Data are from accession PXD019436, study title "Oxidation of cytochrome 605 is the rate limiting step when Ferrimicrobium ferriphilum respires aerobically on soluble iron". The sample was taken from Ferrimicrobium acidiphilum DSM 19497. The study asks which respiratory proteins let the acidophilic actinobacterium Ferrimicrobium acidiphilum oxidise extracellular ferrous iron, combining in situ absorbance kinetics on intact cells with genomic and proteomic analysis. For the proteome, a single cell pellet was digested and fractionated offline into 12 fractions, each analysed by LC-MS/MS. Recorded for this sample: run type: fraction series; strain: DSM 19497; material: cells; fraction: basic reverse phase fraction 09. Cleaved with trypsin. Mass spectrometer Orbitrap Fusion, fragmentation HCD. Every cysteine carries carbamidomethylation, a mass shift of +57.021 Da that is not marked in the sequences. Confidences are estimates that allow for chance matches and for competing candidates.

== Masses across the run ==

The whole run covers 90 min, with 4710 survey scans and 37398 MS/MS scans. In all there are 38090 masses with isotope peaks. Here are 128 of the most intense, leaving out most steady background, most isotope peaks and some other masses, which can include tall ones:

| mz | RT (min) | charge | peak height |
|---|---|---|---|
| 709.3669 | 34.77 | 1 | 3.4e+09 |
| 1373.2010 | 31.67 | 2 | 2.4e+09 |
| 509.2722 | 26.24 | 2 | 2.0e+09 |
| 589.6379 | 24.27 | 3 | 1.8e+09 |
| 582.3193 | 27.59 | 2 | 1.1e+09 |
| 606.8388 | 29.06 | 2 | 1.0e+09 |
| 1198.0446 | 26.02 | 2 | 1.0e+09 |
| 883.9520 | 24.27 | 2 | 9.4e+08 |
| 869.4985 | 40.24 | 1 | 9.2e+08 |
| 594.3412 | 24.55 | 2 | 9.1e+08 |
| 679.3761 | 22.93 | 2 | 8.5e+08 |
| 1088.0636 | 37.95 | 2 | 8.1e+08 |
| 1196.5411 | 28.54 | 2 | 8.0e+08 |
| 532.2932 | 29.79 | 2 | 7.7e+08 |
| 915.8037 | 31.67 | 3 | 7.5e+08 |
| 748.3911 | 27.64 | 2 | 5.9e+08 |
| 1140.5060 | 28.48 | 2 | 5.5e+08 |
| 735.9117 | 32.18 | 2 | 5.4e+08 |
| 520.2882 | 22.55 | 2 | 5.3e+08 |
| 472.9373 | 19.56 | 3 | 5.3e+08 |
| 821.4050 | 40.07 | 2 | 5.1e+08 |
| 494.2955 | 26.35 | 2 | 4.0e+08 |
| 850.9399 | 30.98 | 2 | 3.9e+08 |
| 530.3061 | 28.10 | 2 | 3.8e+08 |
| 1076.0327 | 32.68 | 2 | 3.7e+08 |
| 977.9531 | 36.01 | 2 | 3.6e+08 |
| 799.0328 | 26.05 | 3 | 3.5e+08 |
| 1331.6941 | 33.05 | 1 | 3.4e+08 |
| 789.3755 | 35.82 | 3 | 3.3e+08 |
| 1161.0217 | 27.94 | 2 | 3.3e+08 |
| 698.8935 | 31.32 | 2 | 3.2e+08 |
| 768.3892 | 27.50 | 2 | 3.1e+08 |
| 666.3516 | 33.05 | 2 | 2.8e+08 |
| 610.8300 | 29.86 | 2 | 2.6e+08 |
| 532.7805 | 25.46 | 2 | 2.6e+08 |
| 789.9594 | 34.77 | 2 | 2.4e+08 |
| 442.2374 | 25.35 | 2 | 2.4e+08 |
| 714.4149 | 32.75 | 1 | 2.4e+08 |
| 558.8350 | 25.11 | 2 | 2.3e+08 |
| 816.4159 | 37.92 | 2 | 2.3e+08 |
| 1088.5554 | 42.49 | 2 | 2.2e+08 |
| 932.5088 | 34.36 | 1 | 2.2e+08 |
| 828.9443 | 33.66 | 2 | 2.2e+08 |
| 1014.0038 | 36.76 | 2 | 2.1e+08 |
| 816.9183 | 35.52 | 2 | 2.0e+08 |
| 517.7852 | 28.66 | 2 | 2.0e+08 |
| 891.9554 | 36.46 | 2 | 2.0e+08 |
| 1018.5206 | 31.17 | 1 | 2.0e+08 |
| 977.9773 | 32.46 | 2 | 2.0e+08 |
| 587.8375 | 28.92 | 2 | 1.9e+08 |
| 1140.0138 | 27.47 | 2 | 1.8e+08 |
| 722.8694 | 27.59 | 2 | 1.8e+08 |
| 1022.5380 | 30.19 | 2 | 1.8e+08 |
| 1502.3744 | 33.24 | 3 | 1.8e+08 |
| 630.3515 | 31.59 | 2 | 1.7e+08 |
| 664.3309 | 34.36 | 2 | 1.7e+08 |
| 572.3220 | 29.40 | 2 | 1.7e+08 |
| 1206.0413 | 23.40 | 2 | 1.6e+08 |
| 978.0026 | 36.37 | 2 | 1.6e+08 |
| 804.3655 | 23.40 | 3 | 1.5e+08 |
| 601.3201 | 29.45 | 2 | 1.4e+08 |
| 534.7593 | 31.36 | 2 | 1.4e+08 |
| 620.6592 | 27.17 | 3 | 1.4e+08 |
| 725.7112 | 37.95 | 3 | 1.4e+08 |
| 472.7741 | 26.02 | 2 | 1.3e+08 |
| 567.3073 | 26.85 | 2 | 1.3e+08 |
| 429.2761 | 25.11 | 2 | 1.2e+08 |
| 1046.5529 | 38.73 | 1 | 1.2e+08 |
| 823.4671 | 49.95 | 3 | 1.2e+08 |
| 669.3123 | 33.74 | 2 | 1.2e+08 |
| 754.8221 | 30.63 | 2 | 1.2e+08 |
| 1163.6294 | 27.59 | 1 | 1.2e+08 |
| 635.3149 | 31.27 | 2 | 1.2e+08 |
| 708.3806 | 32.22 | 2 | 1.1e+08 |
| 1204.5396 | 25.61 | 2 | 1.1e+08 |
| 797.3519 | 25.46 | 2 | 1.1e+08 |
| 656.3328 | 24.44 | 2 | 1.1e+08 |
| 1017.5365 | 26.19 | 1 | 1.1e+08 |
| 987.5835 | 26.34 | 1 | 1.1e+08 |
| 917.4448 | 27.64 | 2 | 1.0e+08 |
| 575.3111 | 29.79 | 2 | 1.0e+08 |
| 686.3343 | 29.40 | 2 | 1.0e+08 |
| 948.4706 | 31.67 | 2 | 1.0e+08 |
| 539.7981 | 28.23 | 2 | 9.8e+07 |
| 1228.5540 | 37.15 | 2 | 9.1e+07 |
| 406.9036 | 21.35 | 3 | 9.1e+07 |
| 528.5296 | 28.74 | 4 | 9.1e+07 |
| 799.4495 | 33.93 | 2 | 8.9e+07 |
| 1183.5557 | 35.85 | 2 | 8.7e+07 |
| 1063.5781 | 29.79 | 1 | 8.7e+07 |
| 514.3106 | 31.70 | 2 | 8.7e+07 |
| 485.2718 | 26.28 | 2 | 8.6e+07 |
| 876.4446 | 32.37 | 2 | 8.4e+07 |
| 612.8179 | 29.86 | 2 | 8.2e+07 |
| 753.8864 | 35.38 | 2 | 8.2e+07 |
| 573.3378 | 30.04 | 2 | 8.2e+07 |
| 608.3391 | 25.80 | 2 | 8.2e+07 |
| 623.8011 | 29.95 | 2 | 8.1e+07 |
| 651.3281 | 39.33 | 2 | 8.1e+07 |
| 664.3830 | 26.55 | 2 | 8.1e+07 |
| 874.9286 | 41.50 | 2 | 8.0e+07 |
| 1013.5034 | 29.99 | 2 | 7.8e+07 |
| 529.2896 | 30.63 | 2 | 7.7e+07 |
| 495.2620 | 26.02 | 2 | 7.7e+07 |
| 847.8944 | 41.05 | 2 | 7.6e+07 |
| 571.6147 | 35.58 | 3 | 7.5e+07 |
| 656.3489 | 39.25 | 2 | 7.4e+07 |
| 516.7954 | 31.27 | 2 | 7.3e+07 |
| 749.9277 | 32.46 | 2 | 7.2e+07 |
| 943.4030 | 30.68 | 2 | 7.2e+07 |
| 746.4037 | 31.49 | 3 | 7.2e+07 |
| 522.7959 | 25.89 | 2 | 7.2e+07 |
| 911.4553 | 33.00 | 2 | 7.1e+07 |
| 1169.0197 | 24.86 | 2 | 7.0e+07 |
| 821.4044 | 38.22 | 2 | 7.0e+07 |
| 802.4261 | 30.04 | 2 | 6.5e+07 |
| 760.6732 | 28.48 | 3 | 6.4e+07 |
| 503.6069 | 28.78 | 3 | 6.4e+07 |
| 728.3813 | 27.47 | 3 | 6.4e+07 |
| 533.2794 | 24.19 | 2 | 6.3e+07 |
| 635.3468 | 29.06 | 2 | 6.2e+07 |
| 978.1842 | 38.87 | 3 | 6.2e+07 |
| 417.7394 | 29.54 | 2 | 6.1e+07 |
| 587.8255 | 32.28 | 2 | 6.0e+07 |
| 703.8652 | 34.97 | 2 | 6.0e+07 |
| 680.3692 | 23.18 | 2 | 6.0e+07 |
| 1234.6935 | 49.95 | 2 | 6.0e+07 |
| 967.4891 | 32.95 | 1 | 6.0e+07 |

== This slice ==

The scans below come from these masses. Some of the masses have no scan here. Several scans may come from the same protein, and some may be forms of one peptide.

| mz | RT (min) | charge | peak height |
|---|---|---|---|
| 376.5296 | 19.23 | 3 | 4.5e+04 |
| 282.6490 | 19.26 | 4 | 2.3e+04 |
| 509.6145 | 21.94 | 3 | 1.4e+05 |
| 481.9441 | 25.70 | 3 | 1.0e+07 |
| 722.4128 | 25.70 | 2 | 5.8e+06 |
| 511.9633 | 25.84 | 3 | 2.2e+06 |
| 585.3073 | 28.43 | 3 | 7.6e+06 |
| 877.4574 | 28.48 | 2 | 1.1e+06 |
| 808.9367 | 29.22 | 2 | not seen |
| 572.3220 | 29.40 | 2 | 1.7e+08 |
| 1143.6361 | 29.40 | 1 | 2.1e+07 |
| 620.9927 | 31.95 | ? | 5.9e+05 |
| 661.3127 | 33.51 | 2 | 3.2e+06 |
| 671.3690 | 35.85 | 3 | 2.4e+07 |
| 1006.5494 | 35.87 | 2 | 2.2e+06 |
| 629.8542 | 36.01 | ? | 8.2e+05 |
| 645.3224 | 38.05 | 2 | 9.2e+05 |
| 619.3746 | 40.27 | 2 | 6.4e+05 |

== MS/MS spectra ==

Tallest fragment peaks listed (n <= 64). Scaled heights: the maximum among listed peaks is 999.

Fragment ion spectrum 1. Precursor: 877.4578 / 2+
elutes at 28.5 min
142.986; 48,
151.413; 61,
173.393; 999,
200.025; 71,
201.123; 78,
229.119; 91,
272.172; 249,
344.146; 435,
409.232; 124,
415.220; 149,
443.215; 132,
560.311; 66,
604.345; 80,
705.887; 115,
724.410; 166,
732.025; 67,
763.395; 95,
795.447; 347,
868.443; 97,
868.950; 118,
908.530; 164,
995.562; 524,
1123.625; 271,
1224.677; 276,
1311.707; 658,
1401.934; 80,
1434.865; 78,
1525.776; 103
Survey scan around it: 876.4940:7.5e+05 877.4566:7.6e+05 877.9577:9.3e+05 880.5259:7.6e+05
Peaks accounted for: 1311.707 is y12 | 995.562 is y9 | 344.146 is b3 | 795.447 is y7 | 1224.677 is y11 | 1123.625 is y10 | 272.172 is y2 | 724.410 is y6 | 908.530 is y8 | 415.220 is a4 | 443.215 is b4 | 409.232 is y3 | 868.950 is prec-NH3^2 | 705.887 is y13^2 | 868.443 is prec-H2O^2 | 763.395 is y14^2 | 229.119 is b2 | 201.123 is a2
Possible identities:
1. VEDVSTQSLATLTHPR, 99%

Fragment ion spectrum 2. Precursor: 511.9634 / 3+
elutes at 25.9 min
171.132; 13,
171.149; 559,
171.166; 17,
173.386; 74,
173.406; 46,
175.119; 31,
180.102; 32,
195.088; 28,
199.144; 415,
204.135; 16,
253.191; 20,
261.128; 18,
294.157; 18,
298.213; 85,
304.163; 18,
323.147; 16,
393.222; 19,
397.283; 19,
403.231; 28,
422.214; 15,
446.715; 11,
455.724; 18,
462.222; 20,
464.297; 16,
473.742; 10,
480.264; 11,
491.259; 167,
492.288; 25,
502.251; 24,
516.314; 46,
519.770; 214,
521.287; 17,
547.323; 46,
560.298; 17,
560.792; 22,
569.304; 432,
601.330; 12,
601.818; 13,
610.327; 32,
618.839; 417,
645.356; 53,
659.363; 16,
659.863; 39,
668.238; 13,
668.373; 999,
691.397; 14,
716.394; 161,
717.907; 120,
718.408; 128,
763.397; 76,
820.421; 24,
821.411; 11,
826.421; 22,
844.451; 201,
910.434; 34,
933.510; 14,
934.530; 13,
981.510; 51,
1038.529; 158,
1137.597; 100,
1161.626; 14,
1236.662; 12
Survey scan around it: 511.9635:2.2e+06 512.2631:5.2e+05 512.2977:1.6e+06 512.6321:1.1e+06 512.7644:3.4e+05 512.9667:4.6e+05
Peaks accounted for: 668.373 is y12^2 | 171.149 is a2 | 569.304 is y10^2 | 618.839 is y11^2 | 199.144 is b2 | 519.770 is y9^2 | 844.451 is y7 | 491.259 is y8^2 | 716.394 is y6 | 1038.529 is y9 | 718.408 is y13^2 isotope | 717.907 is y13^2 | 1137.597 is y10 | 298.213 is b3 | 645.356 is y5 | 981.510 is y8 | 516.314 is y4 | 659.863 is y12-NH3^2 | 610.327 is y11-NH3^2 | 175.119 is y1 | 195.088 is internal-GH | 403.231 is y3 | 560.792 is y10-NH3^2 | 397.283 is b4 | 393.222 is internal-VVGH | 304.163 is y2 | 294.157 is internal-VGH | 560.298 is y10-H2O^2 | 323.147 is internal-GHQ | 659.363 is y12-H2O^2 | 422.214 is internal-VGHQ | 1236.662 is y11
Possible identities:
1. VVVVVGHQAELVER, 99%

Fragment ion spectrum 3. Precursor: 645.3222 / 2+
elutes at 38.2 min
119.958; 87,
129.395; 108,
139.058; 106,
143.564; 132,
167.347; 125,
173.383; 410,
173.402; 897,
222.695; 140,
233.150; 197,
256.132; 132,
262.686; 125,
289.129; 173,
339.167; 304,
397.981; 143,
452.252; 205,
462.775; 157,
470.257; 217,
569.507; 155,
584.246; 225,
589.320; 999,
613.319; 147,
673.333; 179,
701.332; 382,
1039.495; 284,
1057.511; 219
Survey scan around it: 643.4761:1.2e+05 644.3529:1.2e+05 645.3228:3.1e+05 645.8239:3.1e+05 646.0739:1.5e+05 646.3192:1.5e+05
Peaks accounted for: 589.320 is y6 | 701.332 is b7 | 1039.495 is b11-H2O | 584.246 is b6-H2O | 1057.511 is b11 | 470.257 is internal-PSATL | 233.150 is y2 | 673.333 is a7
Possible identities:
1. GGVSWDVPSATLT, 60%

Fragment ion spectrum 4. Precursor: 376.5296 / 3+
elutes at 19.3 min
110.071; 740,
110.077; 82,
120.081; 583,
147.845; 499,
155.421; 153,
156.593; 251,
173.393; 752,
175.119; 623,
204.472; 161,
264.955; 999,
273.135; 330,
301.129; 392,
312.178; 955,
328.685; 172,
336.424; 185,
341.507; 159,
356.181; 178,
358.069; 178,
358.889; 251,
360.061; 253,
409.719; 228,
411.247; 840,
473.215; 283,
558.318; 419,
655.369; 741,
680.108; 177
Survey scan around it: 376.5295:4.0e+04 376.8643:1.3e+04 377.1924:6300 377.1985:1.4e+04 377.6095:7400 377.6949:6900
Peaks accounted for: 312.178 is y2 | 411.247 is y3 | 655.369 is y5 | 110.071 is imm H | 175.119 is y1 | 120.081 is imm F | 558.318 is y4 | 301.129 is internal-HY | 273.135 is internal-HY-CO | 473.215 is b4 | 156.593 is y2^2 | 409.719 is y6^2
Possible identities:
1. ATHYPFVHR, 99%

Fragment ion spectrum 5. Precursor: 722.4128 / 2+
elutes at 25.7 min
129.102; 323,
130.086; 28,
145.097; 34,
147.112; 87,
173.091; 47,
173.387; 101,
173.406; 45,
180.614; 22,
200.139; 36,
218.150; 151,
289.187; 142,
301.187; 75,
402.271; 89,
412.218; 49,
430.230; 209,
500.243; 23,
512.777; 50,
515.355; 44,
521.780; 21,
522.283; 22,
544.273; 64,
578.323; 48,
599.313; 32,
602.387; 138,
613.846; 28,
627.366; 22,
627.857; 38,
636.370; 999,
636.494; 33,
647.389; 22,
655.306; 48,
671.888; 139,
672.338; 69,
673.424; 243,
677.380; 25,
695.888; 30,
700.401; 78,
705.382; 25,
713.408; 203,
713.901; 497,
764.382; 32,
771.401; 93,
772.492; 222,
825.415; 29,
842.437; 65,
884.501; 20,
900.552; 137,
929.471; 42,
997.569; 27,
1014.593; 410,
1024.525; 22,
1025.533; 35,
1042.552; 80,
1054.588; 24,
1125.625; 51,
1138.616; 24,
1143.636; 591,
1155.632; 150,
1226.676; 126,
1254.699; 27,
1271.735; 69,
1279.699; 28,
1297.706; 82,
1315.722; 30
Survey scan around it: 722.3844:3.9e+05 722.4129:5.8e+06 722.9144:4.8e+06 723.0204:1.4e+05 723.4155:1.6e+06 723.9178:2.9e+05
Peaks accounted for: 636.370 is y12^2 | 1143.636 is y11 | 713.901 is prec-NH3^2 | 1014.593 is y10 | 129.102 is y1-H2O | 673.424 is y7 | 772.492 is y8 | 430.230 is b4 | 713.408 is prec-H2O^2 | 218.150 is y2 | 1155.632 is b11 | 289.187 is y3 | 671.888 is y13^2 | 602.387 is y6 | 900.552 is y9 | 1226.676 is b12 | 771.401 is b7 | 402.271 is y4 | 147.112 is y1 | 1297.706 is b13 | 1042.552 is b10 | 301.187 is b3 | 1271.735 is y12 | 672.338 is b6 | 842.437 is b8 | 544.273 is b5 | 1125.625 is y11-H2O | 512.777 is b10-H2O^2 | 412.218 is b4-H2O | 655.306 is b6-NH3 | 578.323 is b11^2 | 173.091 is b2 | 515.355 is y5 | 929.471 is b9 | 627.857 is y12-NH3^2 | 200.139 is y2-H2O | 1025.533 is b10-NH3 | 145.097 is a2 | 825.415 is b8-NH3 | 613.846 is b12^2 | 130.086 is y1-NH3 | 1279.699 is b13-H2O | 997.569 is y10-NH3 | 1254.699 is y12-NH3 | 1138.616 is b11-NH3 | 500.243 is internal-KENQ | 627.366 is y12-H2O^2 | 522.283 is b10^2 isotope | 521.780 is b10^2
Possible identities:
1. TAKENQVASLLAAK, 99%

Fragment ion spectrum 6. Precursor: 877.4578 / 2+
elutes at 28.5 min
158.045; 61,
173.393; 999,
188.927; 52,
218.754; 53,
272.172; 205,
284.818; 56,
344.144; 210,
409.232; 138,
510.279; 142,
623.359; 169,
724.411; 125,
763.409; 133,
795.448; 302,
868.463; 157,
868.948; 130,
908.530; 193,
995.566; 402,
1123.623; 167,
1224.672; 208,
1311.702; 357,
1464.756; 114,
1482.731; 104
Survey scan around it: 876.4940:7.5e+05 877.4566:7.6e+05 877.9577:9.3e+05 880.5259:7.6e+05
Same precursor as scan 1 and at about the same time. The peaks in common include scan 1's y6, y7, y8, y9, y10, y11, y12 and y14^2.
Peaks accounted for: 995.566 is y9 | 1311.702 is y12 | 795.448 is y7 | 344.144 is b3 | 1224.672 is y11 | 272.172 is y2 | 908.530 is y8 | 623.359 is y5 | 1123.623 is y10 | 510.279 is y4 | 409.232 is y3 | 763.409 is y14^2 | 868.948 is prec-NH3^2 | 724.411 is y6 | 1482.731 is b14
Possible identities:
1. VEDVSTQSLATLTHPR, 99%

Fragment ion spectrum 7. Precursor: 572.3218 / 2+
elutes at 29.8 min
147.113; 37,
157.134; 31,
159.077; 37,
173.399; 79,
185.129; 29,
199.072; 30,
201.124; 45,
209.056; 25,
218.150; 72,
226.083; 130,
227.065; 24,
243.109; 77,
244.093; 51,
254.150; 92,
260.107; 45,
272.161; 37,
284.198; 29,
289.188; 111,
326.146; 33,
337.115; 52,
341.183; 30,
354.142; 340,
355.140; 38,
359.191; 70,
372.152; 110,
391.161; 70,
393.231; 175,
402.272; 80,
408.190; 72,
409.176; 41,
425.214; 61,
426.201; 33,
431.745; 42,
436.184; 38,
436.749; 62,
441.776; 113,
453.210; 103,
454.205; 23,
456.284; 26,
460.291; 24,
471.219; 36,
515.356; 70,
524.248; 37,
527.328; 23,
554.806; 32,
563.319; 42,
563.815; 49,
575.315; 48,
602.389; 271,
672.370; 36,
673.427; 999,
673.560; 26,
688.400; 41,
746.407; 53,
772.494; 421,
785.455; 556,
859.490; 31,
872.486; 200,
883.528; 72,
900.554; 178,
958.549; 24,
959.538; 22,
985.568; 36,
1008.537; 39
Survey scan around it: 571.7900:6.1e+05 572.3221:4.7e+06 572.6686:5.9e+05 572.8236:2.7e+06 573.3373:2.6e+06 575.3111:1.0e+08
Relative to scan 5, the neutral mass is about 300.18 Da lighter. Shared peaks include that scan's y2, y3, y4, y5, y6, y7, y8 and y9. Shifted by that mass: that scan's b5 to 244.093 (b2 here), b6 to 372.152 (b3 here), b7 to 471.219 (b4 here).
Peaks accounted for: 673.427 is y7 | 772.494 is y8 | 354.142 is b3-H2O | 602.389 is y6 | 900.554 is y9 | 226.083 is b2-H2O | 441.776 is y9-H2O^2 | 289.188 is y3 | 372.152 is b3 | 453.210 is b4-H2O | 402.272 is y4 | 243.109 is internal-NQ | 218.150 is y2 | 883.528 is y9-NH3 | 515.356 is y5 | 244.093 is b2 | 563.815 is prec-NH3^2 | 201.124 is y2-NH3 | 563.319 is prec-H2O^2 | 159.077 is internal-AS | 524.248 is b5-H2O | 272.161 is y3-NH3 | 147.113 is y1 | 471.219 is b4 | 157.134 is internal-LA-CO | 185.129 is internal-LA | 227.065 is b2-NH3
Possible identities:
1. ENQVASLLAAK, 99%

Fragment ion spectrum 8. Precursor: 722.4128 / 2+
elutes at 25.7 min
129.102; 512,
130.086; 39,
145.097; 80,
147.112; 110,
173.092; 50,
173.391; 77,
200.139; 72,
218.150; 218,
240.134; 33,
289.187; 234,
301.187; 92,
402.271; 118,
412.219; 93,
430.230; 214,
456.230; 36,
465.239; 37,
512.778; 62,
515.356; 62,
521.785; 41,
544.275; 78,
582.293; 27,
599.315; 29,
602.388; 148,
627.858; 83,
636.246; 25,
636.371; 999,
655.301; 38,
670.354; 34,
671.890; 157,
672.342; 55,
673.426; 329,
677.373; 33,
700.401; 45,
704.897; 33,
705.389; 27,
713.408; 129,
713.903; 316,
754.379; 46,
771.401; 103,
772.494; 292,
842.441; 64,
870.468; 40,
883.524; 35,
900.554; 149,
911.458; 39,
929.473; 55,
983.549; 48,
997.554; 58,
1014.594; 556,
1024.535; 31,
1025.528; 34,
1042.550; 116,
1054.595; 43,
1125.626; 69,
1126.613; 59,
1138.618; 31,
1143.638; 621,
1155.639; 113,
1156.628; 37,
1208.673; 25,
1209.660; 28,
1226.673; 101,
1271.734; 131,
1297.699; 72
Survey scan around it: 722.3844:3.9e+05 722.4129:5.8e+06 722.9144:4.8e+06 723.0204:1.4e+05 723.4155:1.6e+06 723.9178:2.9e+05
Same precursor as scan 5 and at about the same time. Shared peaks include scan 5's y7, y8, y9, y10, y11, y12, y12^2 and y13^2.
Peaks accounted for: 636.371 is y12^2 | 1143.638 is y11 | 1014.594 is y10 | 129.102 is y1-H2O | 673.426 is y7 | 713.903 is prec-NH3^2 | 772.494 is y8 | 289.187 is y3 | 218.150 is y2 | 430.230 is b4 | 671.890 is y13^2 | 900.554 is y9 | 602.388 is y6 | 1271.734 is y12 | 713.408 is prec-H2O^2 | 402.271 is y4 | 1042.550 is b10 | 1155.639 is b11 | 147.112 is y1 | 771.401 is b7 | 1226.673 is b12 | 412.219 is b4-H2O | 301.187 is b3 | 627.858 is y12-NH3^2 | 145.097 is a2 | 544.275 is b5 | 200.139 is y2-H2O | 1125.626 is y11-H2O | 842.441 is b8 | 512.778 is b10-H2O^2 | 515.356 is y5 | 1126.613 is y11-NH3 | 929.473 is b9 | 173.092 is b2 | 754.379 is b7-NH3 | 521.785 is b10^2 | 130.086 is y1-NH3 | 911.458 is b9-H2O | 655.301 is b6-NH3 | 465.239 is b9^2 | 456.230 is b9-H2O^2 | 883.524 is y9-NH3 | 1025.528 is b10-NH3 | 1024.535 is b10-H2O | 1138.618 is b11-NH3 | 1209.660 is b12-NH3 | 1208.673 is b12-H2O
Possible identities:
1. TAKENQVASLLAAK, 99%

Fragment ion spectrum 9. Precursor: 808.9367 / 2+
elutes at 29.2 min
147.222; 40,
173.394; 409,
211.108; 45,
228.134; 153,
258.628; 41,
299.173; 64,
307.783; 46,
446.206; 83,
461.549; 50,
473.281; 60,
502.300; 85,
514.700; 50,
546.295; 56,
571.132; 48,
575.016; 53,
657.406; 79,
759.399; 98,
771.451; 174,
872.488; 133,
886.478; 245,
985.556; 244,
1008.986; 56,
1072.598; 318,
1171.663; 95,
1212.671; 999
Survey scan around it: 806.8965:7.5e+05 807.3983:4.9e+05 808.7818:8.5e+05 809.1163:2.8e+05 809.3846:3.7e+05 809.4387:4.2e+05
Peaks accounted for: 1072.598 is y10 | 985.556 is y9 | 872.488 is y8 | 759.399 is y7 | 1171.663 is y11 | 502.300 is y5 | 446.206 is b4 | 299.173 is b3
Possible identities:
1. LGQM(ox)VSLLEQGQAVK, 99%

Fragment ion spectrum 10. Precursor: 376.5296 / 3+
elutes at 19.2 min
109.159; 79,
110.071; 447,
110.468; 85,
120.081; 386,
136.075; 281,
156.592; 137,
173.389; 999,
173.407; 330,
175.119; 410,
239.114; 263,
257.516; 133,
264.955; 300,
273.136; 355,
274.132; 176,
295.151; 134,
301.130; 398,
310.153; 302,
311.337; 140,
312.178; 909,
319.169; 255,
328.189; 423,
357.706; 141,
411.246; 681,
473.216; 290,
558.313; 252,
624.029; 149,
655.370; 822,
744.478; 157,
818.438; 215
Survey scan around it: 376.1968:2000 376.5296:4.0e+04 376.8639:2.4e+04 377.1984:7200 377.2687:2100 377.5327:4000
Same precursor as scan 4 and at about the same time. Shared peaks include scan 4's b4, y1, y2, y2^2, y3, y4 and y5.
Peaks accounted for: 312.178 is y2 | 655.370 is y5 | 411.246 is y3 | 110.071 is imm H | 328.189 is y5^2 | 175.119 is y1 | 301.130 is internal-HY | 120.081 is imm F | 273.136 is internal-HY-CO | 310.153 is b3 | 473.216 is b4 | 136.075 is imm Y | 239.114 is internal-TH | 319.169 is y7^3 | 558.313 is y4 | 818.438 is y6 | 156.592 is y2^2 | 295.151 is y2-NH3
Possible identities:
1. ATHYPFVHR, 99%

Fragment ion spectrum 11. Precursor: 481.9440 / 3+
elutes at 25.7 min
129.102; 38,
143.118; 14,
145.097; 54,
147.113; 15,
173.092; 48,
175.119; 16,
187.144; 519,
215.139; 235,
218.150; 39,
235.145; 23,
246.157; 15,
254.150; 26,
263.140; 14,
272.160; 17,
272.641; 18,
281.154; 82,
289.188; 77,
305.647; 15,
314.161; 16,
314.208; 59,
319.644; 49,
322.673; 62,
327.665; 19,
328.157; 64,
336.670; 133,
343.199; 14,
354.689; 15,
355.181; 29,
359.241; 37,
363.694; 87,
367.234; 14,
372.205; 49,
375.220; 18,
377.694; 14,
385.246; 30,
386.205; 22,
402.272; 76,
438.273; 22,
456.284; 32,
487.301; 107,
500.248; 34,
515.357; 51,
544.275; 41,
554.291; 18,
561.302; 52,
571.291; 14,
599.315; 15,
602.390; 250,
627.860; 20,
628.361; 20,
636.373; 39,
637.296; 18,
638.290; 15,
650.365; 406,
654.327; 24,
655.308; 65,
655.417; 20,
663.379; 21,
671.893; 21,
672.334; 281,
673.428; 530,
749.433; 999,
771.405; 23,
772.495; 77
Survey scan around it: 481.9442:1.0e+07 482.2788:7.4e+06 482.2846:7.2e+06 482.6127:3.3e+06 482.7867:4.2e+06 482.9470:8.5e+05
The same neutral mass as scan 5, at another charge and at about the same time. Recurring here: that scan's y3, y4, y5, y6, y7, y8, y12^2 and y13^2.
Peaks accounted for: 673.428 is y7 | 672.334 is b6 | 602.390 is y6 | 336.670 is b6^2 | 289.188 is y3 | 772.495 is y8 | 402.272 is y4 | 655.308 is b6-NH3 | 328.157 is b6-NH3^2 | 314.208 is internal-SLL | 145.097 is y3^2 | 515.357 is y5 | 173.092 is b2 | 544.275 is b5 | 636.373 is y12^2 | 218.150 is y2 | 129.102 is y1-H2O | 500.248 is internal-KENQ | 385.246 is y4-NH3 | 654.327 is b6-H2O | 771.405 is b7 | 386.205 is b7^2 | 663.379 is y13-NH3^2 | 671.893 is y13^2 | 628.361 is y12-NH3^2 isotope | 627.860 is y12-NH3^2 | 655.417 is y7-H2O | 327.665 is b6-H2O^2 | 272.641 is b5^2 | 272.160 is y3-NH3 | 147.113 is y1 | 377.694 is b7-NH3^2
Possible identities:
1. TAKENQVASLLAAK, 99%

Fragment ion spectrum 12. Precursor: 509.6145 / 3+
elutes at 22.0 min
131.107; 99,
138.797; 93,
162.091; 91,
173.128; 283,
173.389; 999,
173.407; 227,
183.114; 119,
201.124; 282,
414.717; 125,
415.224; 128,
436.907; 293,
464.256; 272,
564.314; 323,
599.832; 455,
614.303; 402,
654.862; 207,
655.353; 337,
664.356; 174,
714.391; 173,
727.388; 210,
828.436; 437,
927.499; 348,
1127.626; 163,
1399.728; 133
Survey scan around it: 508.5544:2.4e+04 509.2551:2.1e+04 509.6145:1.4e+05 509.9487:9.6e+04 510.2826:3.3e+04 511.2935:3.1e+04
Peaks accounted for: 599.832 is y12^2 | 828.436 is y8 | 614.303 is y6 | 927.499 is y9 | 655.353 is y13-NH3^2 | 564.314 is y11^2 | 173.128 is a2 | 201.124 is b2 | 464.256 is y9^2 | 727.388 is y7 | 654.862 is y13-H2O^2 | 714.391 is y14^2 | 1127.626 is y11 | 414.717 is y8^2 | 183.114 is b2-H2O
Possible identities:
1. VTQATVVTLGSHSAR, 99%

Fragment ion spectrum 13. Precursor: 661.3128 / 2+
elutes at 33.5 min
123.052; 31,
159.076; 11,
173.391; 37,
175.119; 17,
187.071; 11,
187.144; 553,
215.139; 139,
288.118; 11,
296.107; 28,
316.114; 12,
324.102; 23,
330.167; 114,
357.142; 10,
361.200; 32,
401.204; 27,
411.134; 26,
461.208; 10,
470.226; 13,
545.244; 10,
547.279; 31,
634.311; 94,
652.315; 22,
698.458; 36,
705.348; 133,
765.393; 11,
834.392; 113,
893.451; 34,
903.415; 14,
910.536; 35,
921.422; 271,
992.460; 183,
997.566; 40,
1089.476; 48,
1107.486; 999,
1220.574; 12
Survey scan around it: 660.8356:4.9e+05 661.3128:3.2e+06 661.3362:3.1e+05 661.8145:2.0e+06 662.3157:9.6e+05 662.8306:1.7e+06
Peaks accounted for: 1107.486 is y9 | 187.144 is a2 | 921.422 is y7 | 992.460 is y8 | 215.139 is b2 | 705.348 is y5 | 330.167 is b3 | 834.392 is y6 | 634.311 is y4 | 1089.476 is y9-H2O | 361.200 is y2 | 547.279 is y3 | 401.204 is b4 | 175.119 is y1 | 903.415 is y7-H2O | 470.226 is b5-H2O | 1220.574 is y10 | 288.118 is internal-ASE | 187.071 is internal-DA | 159.076 is internal-AS | 545.244 is y9-H2O^2
Possible identities:
1. TIDASEASWWR, 99%

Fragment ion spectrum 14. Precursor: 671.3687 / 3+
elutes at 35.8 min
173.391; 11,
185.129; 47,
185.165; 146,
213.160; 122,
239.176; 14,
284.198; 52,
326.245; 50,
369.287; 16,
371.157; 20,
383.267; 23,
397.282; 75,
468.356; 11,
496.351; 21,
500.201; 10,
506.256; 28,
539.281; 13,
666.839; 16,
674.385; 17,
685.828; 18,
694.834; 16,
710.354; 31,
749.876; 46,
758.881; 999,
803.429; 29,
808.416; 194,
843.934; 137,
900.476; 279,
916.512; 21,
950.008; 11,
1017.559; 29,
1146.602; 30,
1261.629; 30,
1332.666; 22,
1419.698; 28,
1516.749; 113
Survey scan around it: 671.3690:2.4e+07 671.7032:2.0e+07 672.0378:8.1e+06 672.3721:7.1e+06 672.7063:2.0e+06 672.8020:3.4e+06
Peaks accounted for: 758.881 is y13^2 | 900.476 is y16^2 | 808.416 is y14^2 | 185.165 is a2 | 843.934 is y15^2 | 213.160 is b2 | 1516.749 is y13 | 397.282 is b4 | 284.198 is internal-VLA | 326.245 is b3 | 185.129 is internal-LA | 749.876 is y13-H2O^2 | 710.354 is y12^2 | 1261.629 is y10 | 1146.602 is y9 | 1017.559 is y8 | 803.429 is y6 | 1419.698 is y12 | 383.267 is internal-VLAV | 1332.666 is y11 | 496.351 is b5 | 916.512 is y7 | 371.157 is internal-PSAD | 674.385 is y5 | 666.839 is y11^2 | 369.287 is a4 | 950.008 is y17^2 | 468.356 is a5 | 500.201 is internal-PSADE
Possible identities:
1. LVLAVPSADETLEEELRK, 99%

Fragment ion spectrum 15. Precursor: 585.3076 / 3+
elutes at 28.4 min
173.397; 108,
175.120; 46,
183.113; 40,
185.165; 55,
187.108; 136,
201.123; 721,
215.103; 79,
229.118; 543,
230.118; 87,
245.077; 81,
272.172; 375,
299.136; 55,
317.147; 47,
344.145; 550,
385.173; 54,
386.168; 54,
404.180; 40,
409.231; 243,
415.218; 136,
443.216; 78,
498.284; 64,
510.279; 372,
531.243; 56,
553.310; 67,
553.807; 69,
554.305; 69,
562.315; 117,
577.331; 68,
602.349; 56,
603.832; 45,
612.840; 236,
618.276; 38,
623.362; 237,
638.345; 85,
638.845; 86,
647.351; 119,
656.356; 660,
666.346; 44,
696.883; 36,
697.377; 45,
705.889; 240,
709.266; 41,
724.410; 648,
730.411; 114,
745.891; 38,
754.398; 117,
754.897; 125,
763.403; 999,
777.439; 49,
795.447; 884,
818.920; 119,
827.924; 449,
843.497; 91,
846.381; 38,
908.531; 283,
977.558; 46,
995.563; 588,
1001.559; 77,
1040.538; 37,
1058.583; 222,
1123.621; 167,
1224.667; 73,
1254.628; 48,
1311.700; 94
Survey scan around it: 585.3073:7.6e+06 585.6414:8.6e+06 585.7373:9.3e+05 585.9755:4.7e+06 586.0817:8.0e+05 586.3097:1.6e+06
The same neutral mass as scan 1, at another charge and at about the same time. Shared peaks include that scan's y7, y8, y9, y10, y11, y12, y13^2 and y14^2.
Peaks accounted for: 763.403 is y14^2 | 795.447 is y7 | 201.123 is a2 | 656.356 is y12^2 | 724.410 is y6 | 995.563 is y9 | 344.145 is b3 | 229.118 is b2 | 827.924 is y15^2 | 272.172 is y2 | 510.279 is y4 | 908.531 is y8 | 409.231 is y3 | 705.889 is y13^2 | 623.362 is y5 | 612.840 is y11^2 | 1123.621 is y10 | 415.218 is a4 | 187.108 is internal-VS | 754.897 is y14-H2O^2 isotope | 647.351 is y12-H2O^2 | 818.920 is y15-H2O^2 | 562.315 is y10^2 | 754.398 is y14-H2O^2 | 1311.700 is y12 | 245.077 is internal-ED | 215.103 is internal-DV | 443.216 is b4 | 1224.667 is y11 | 554.305 is y10-NH3^2 isotope | 553.807 is y10-NH3^2 | 553.310 is y10-H2O^2 | 498.284 is y9^2 | 299.136 is internal-STQ-H2O | 777.439 is y7-H2O | 317.147 is internal-STQ | 977.558 is y9-H2O | 175.120 is y1 | 603.832 is y11-H2O^2 | 697.377 is y13-NH3^2 | 404.180 is internal-STQS | 846.381 is b8 | 696.883 is y13-H2O^2
Possible identities:
1. VEDVSTQSLATLTHPR, 99%

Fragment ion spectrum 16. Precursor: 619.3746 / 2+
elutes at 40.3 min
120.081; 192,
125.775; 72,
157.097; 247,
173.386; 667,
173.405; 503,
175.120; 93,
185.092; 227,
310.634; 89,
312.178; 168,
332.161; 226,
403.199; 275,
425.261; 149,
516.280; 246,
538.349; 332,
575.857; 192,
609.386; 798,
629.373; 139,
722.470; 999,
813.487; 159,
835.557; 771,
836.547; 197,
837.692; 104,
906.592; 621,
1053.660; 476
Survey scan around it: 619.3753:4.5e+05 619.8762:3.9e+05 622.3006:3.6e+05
Peaks accounted for: 722.470 is y6 | 609.386 is y5 | 835.557 is y7 | 906.592 is y8 | 1053.660 is y9 | 538.349 is y4 | 403.199 is b4 | 157.097 is a2 | 516.280 is b5 | 185.092 is b2 | 332.161 is b3 | 575.857 is y10^2 | 120.081 is imm F | 312.178 is y2 | 813.487 is b8 | 425.261 is y3 | 629.373 is b6 | 175.120 is y1
Possible identities:
1. SPFALLALIHR, 99%

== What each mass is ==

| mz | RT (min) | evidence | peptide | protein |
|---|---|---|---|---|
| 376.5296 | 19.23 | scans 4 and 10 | ATHYPFVHR | secF |
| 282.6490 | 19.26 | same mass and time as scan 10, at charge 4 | ATHYPFVHR | secF |
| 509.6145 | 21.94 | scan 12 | VTQATVVTLGSHSAR | secF |
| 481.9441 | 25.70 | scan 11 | TAKENQVASLLAAK | secF |
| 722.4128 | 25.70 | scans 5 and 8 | TAKENQVASLLAAK | secF |
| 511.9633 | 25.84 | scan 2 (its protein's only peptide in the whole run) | VVVVVGHQAELVER | glmU2 (rests on one peptide) |
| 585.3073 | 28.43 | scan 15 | VEDVSTQSLATLTHPR | argS |
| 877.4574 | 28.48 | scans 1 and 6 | VEDVSTQSLATLTHPR | argS |
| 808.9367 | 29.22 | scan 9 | LGQM(ox)VSLLEQGQAVK | argS |
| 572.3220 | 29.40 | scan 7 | ENQVASLLAAK | secF |
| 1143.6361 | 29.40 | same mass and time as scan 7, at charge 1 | ENQVASLLAAK | secF |
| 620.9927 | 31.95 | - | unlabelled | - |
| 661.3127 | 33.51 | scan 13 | TIDASEASWWR | secF |
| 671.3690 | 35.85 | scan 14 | LVLAVPSADETLEEELRK | ptpA2 |
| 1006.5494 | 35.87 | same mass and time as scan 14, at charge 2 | LVLAVPSADETLEEELRK | ptpA2 |
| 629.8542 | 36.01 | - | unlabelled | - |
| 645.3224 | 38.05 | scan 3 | GGVSWDVPSATLT (uncertain) | secF, if the peptide is right |
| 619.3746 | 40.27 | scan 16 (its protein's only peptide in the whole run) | SPFALLALIHR | folK (rests on one peptide) |

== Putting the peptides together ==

- Scans 1, 6, 9 and 15: 2 peptides of Arginine--tRNA ligase (argS, A0A0D8FYN6). These scans cover residues 351-365 and 441-456 of its 540 residues.
- Scans 4, 5, 7, 8, 10, 11, 12 and 13: 5 peptides of Protein-export membrane protein SecF (secF, A0A0D8FY72). These scans cover residues 25-35, 41-49, 106-120 and 137-150 of its 365 residues. Scan 3 may belong here too.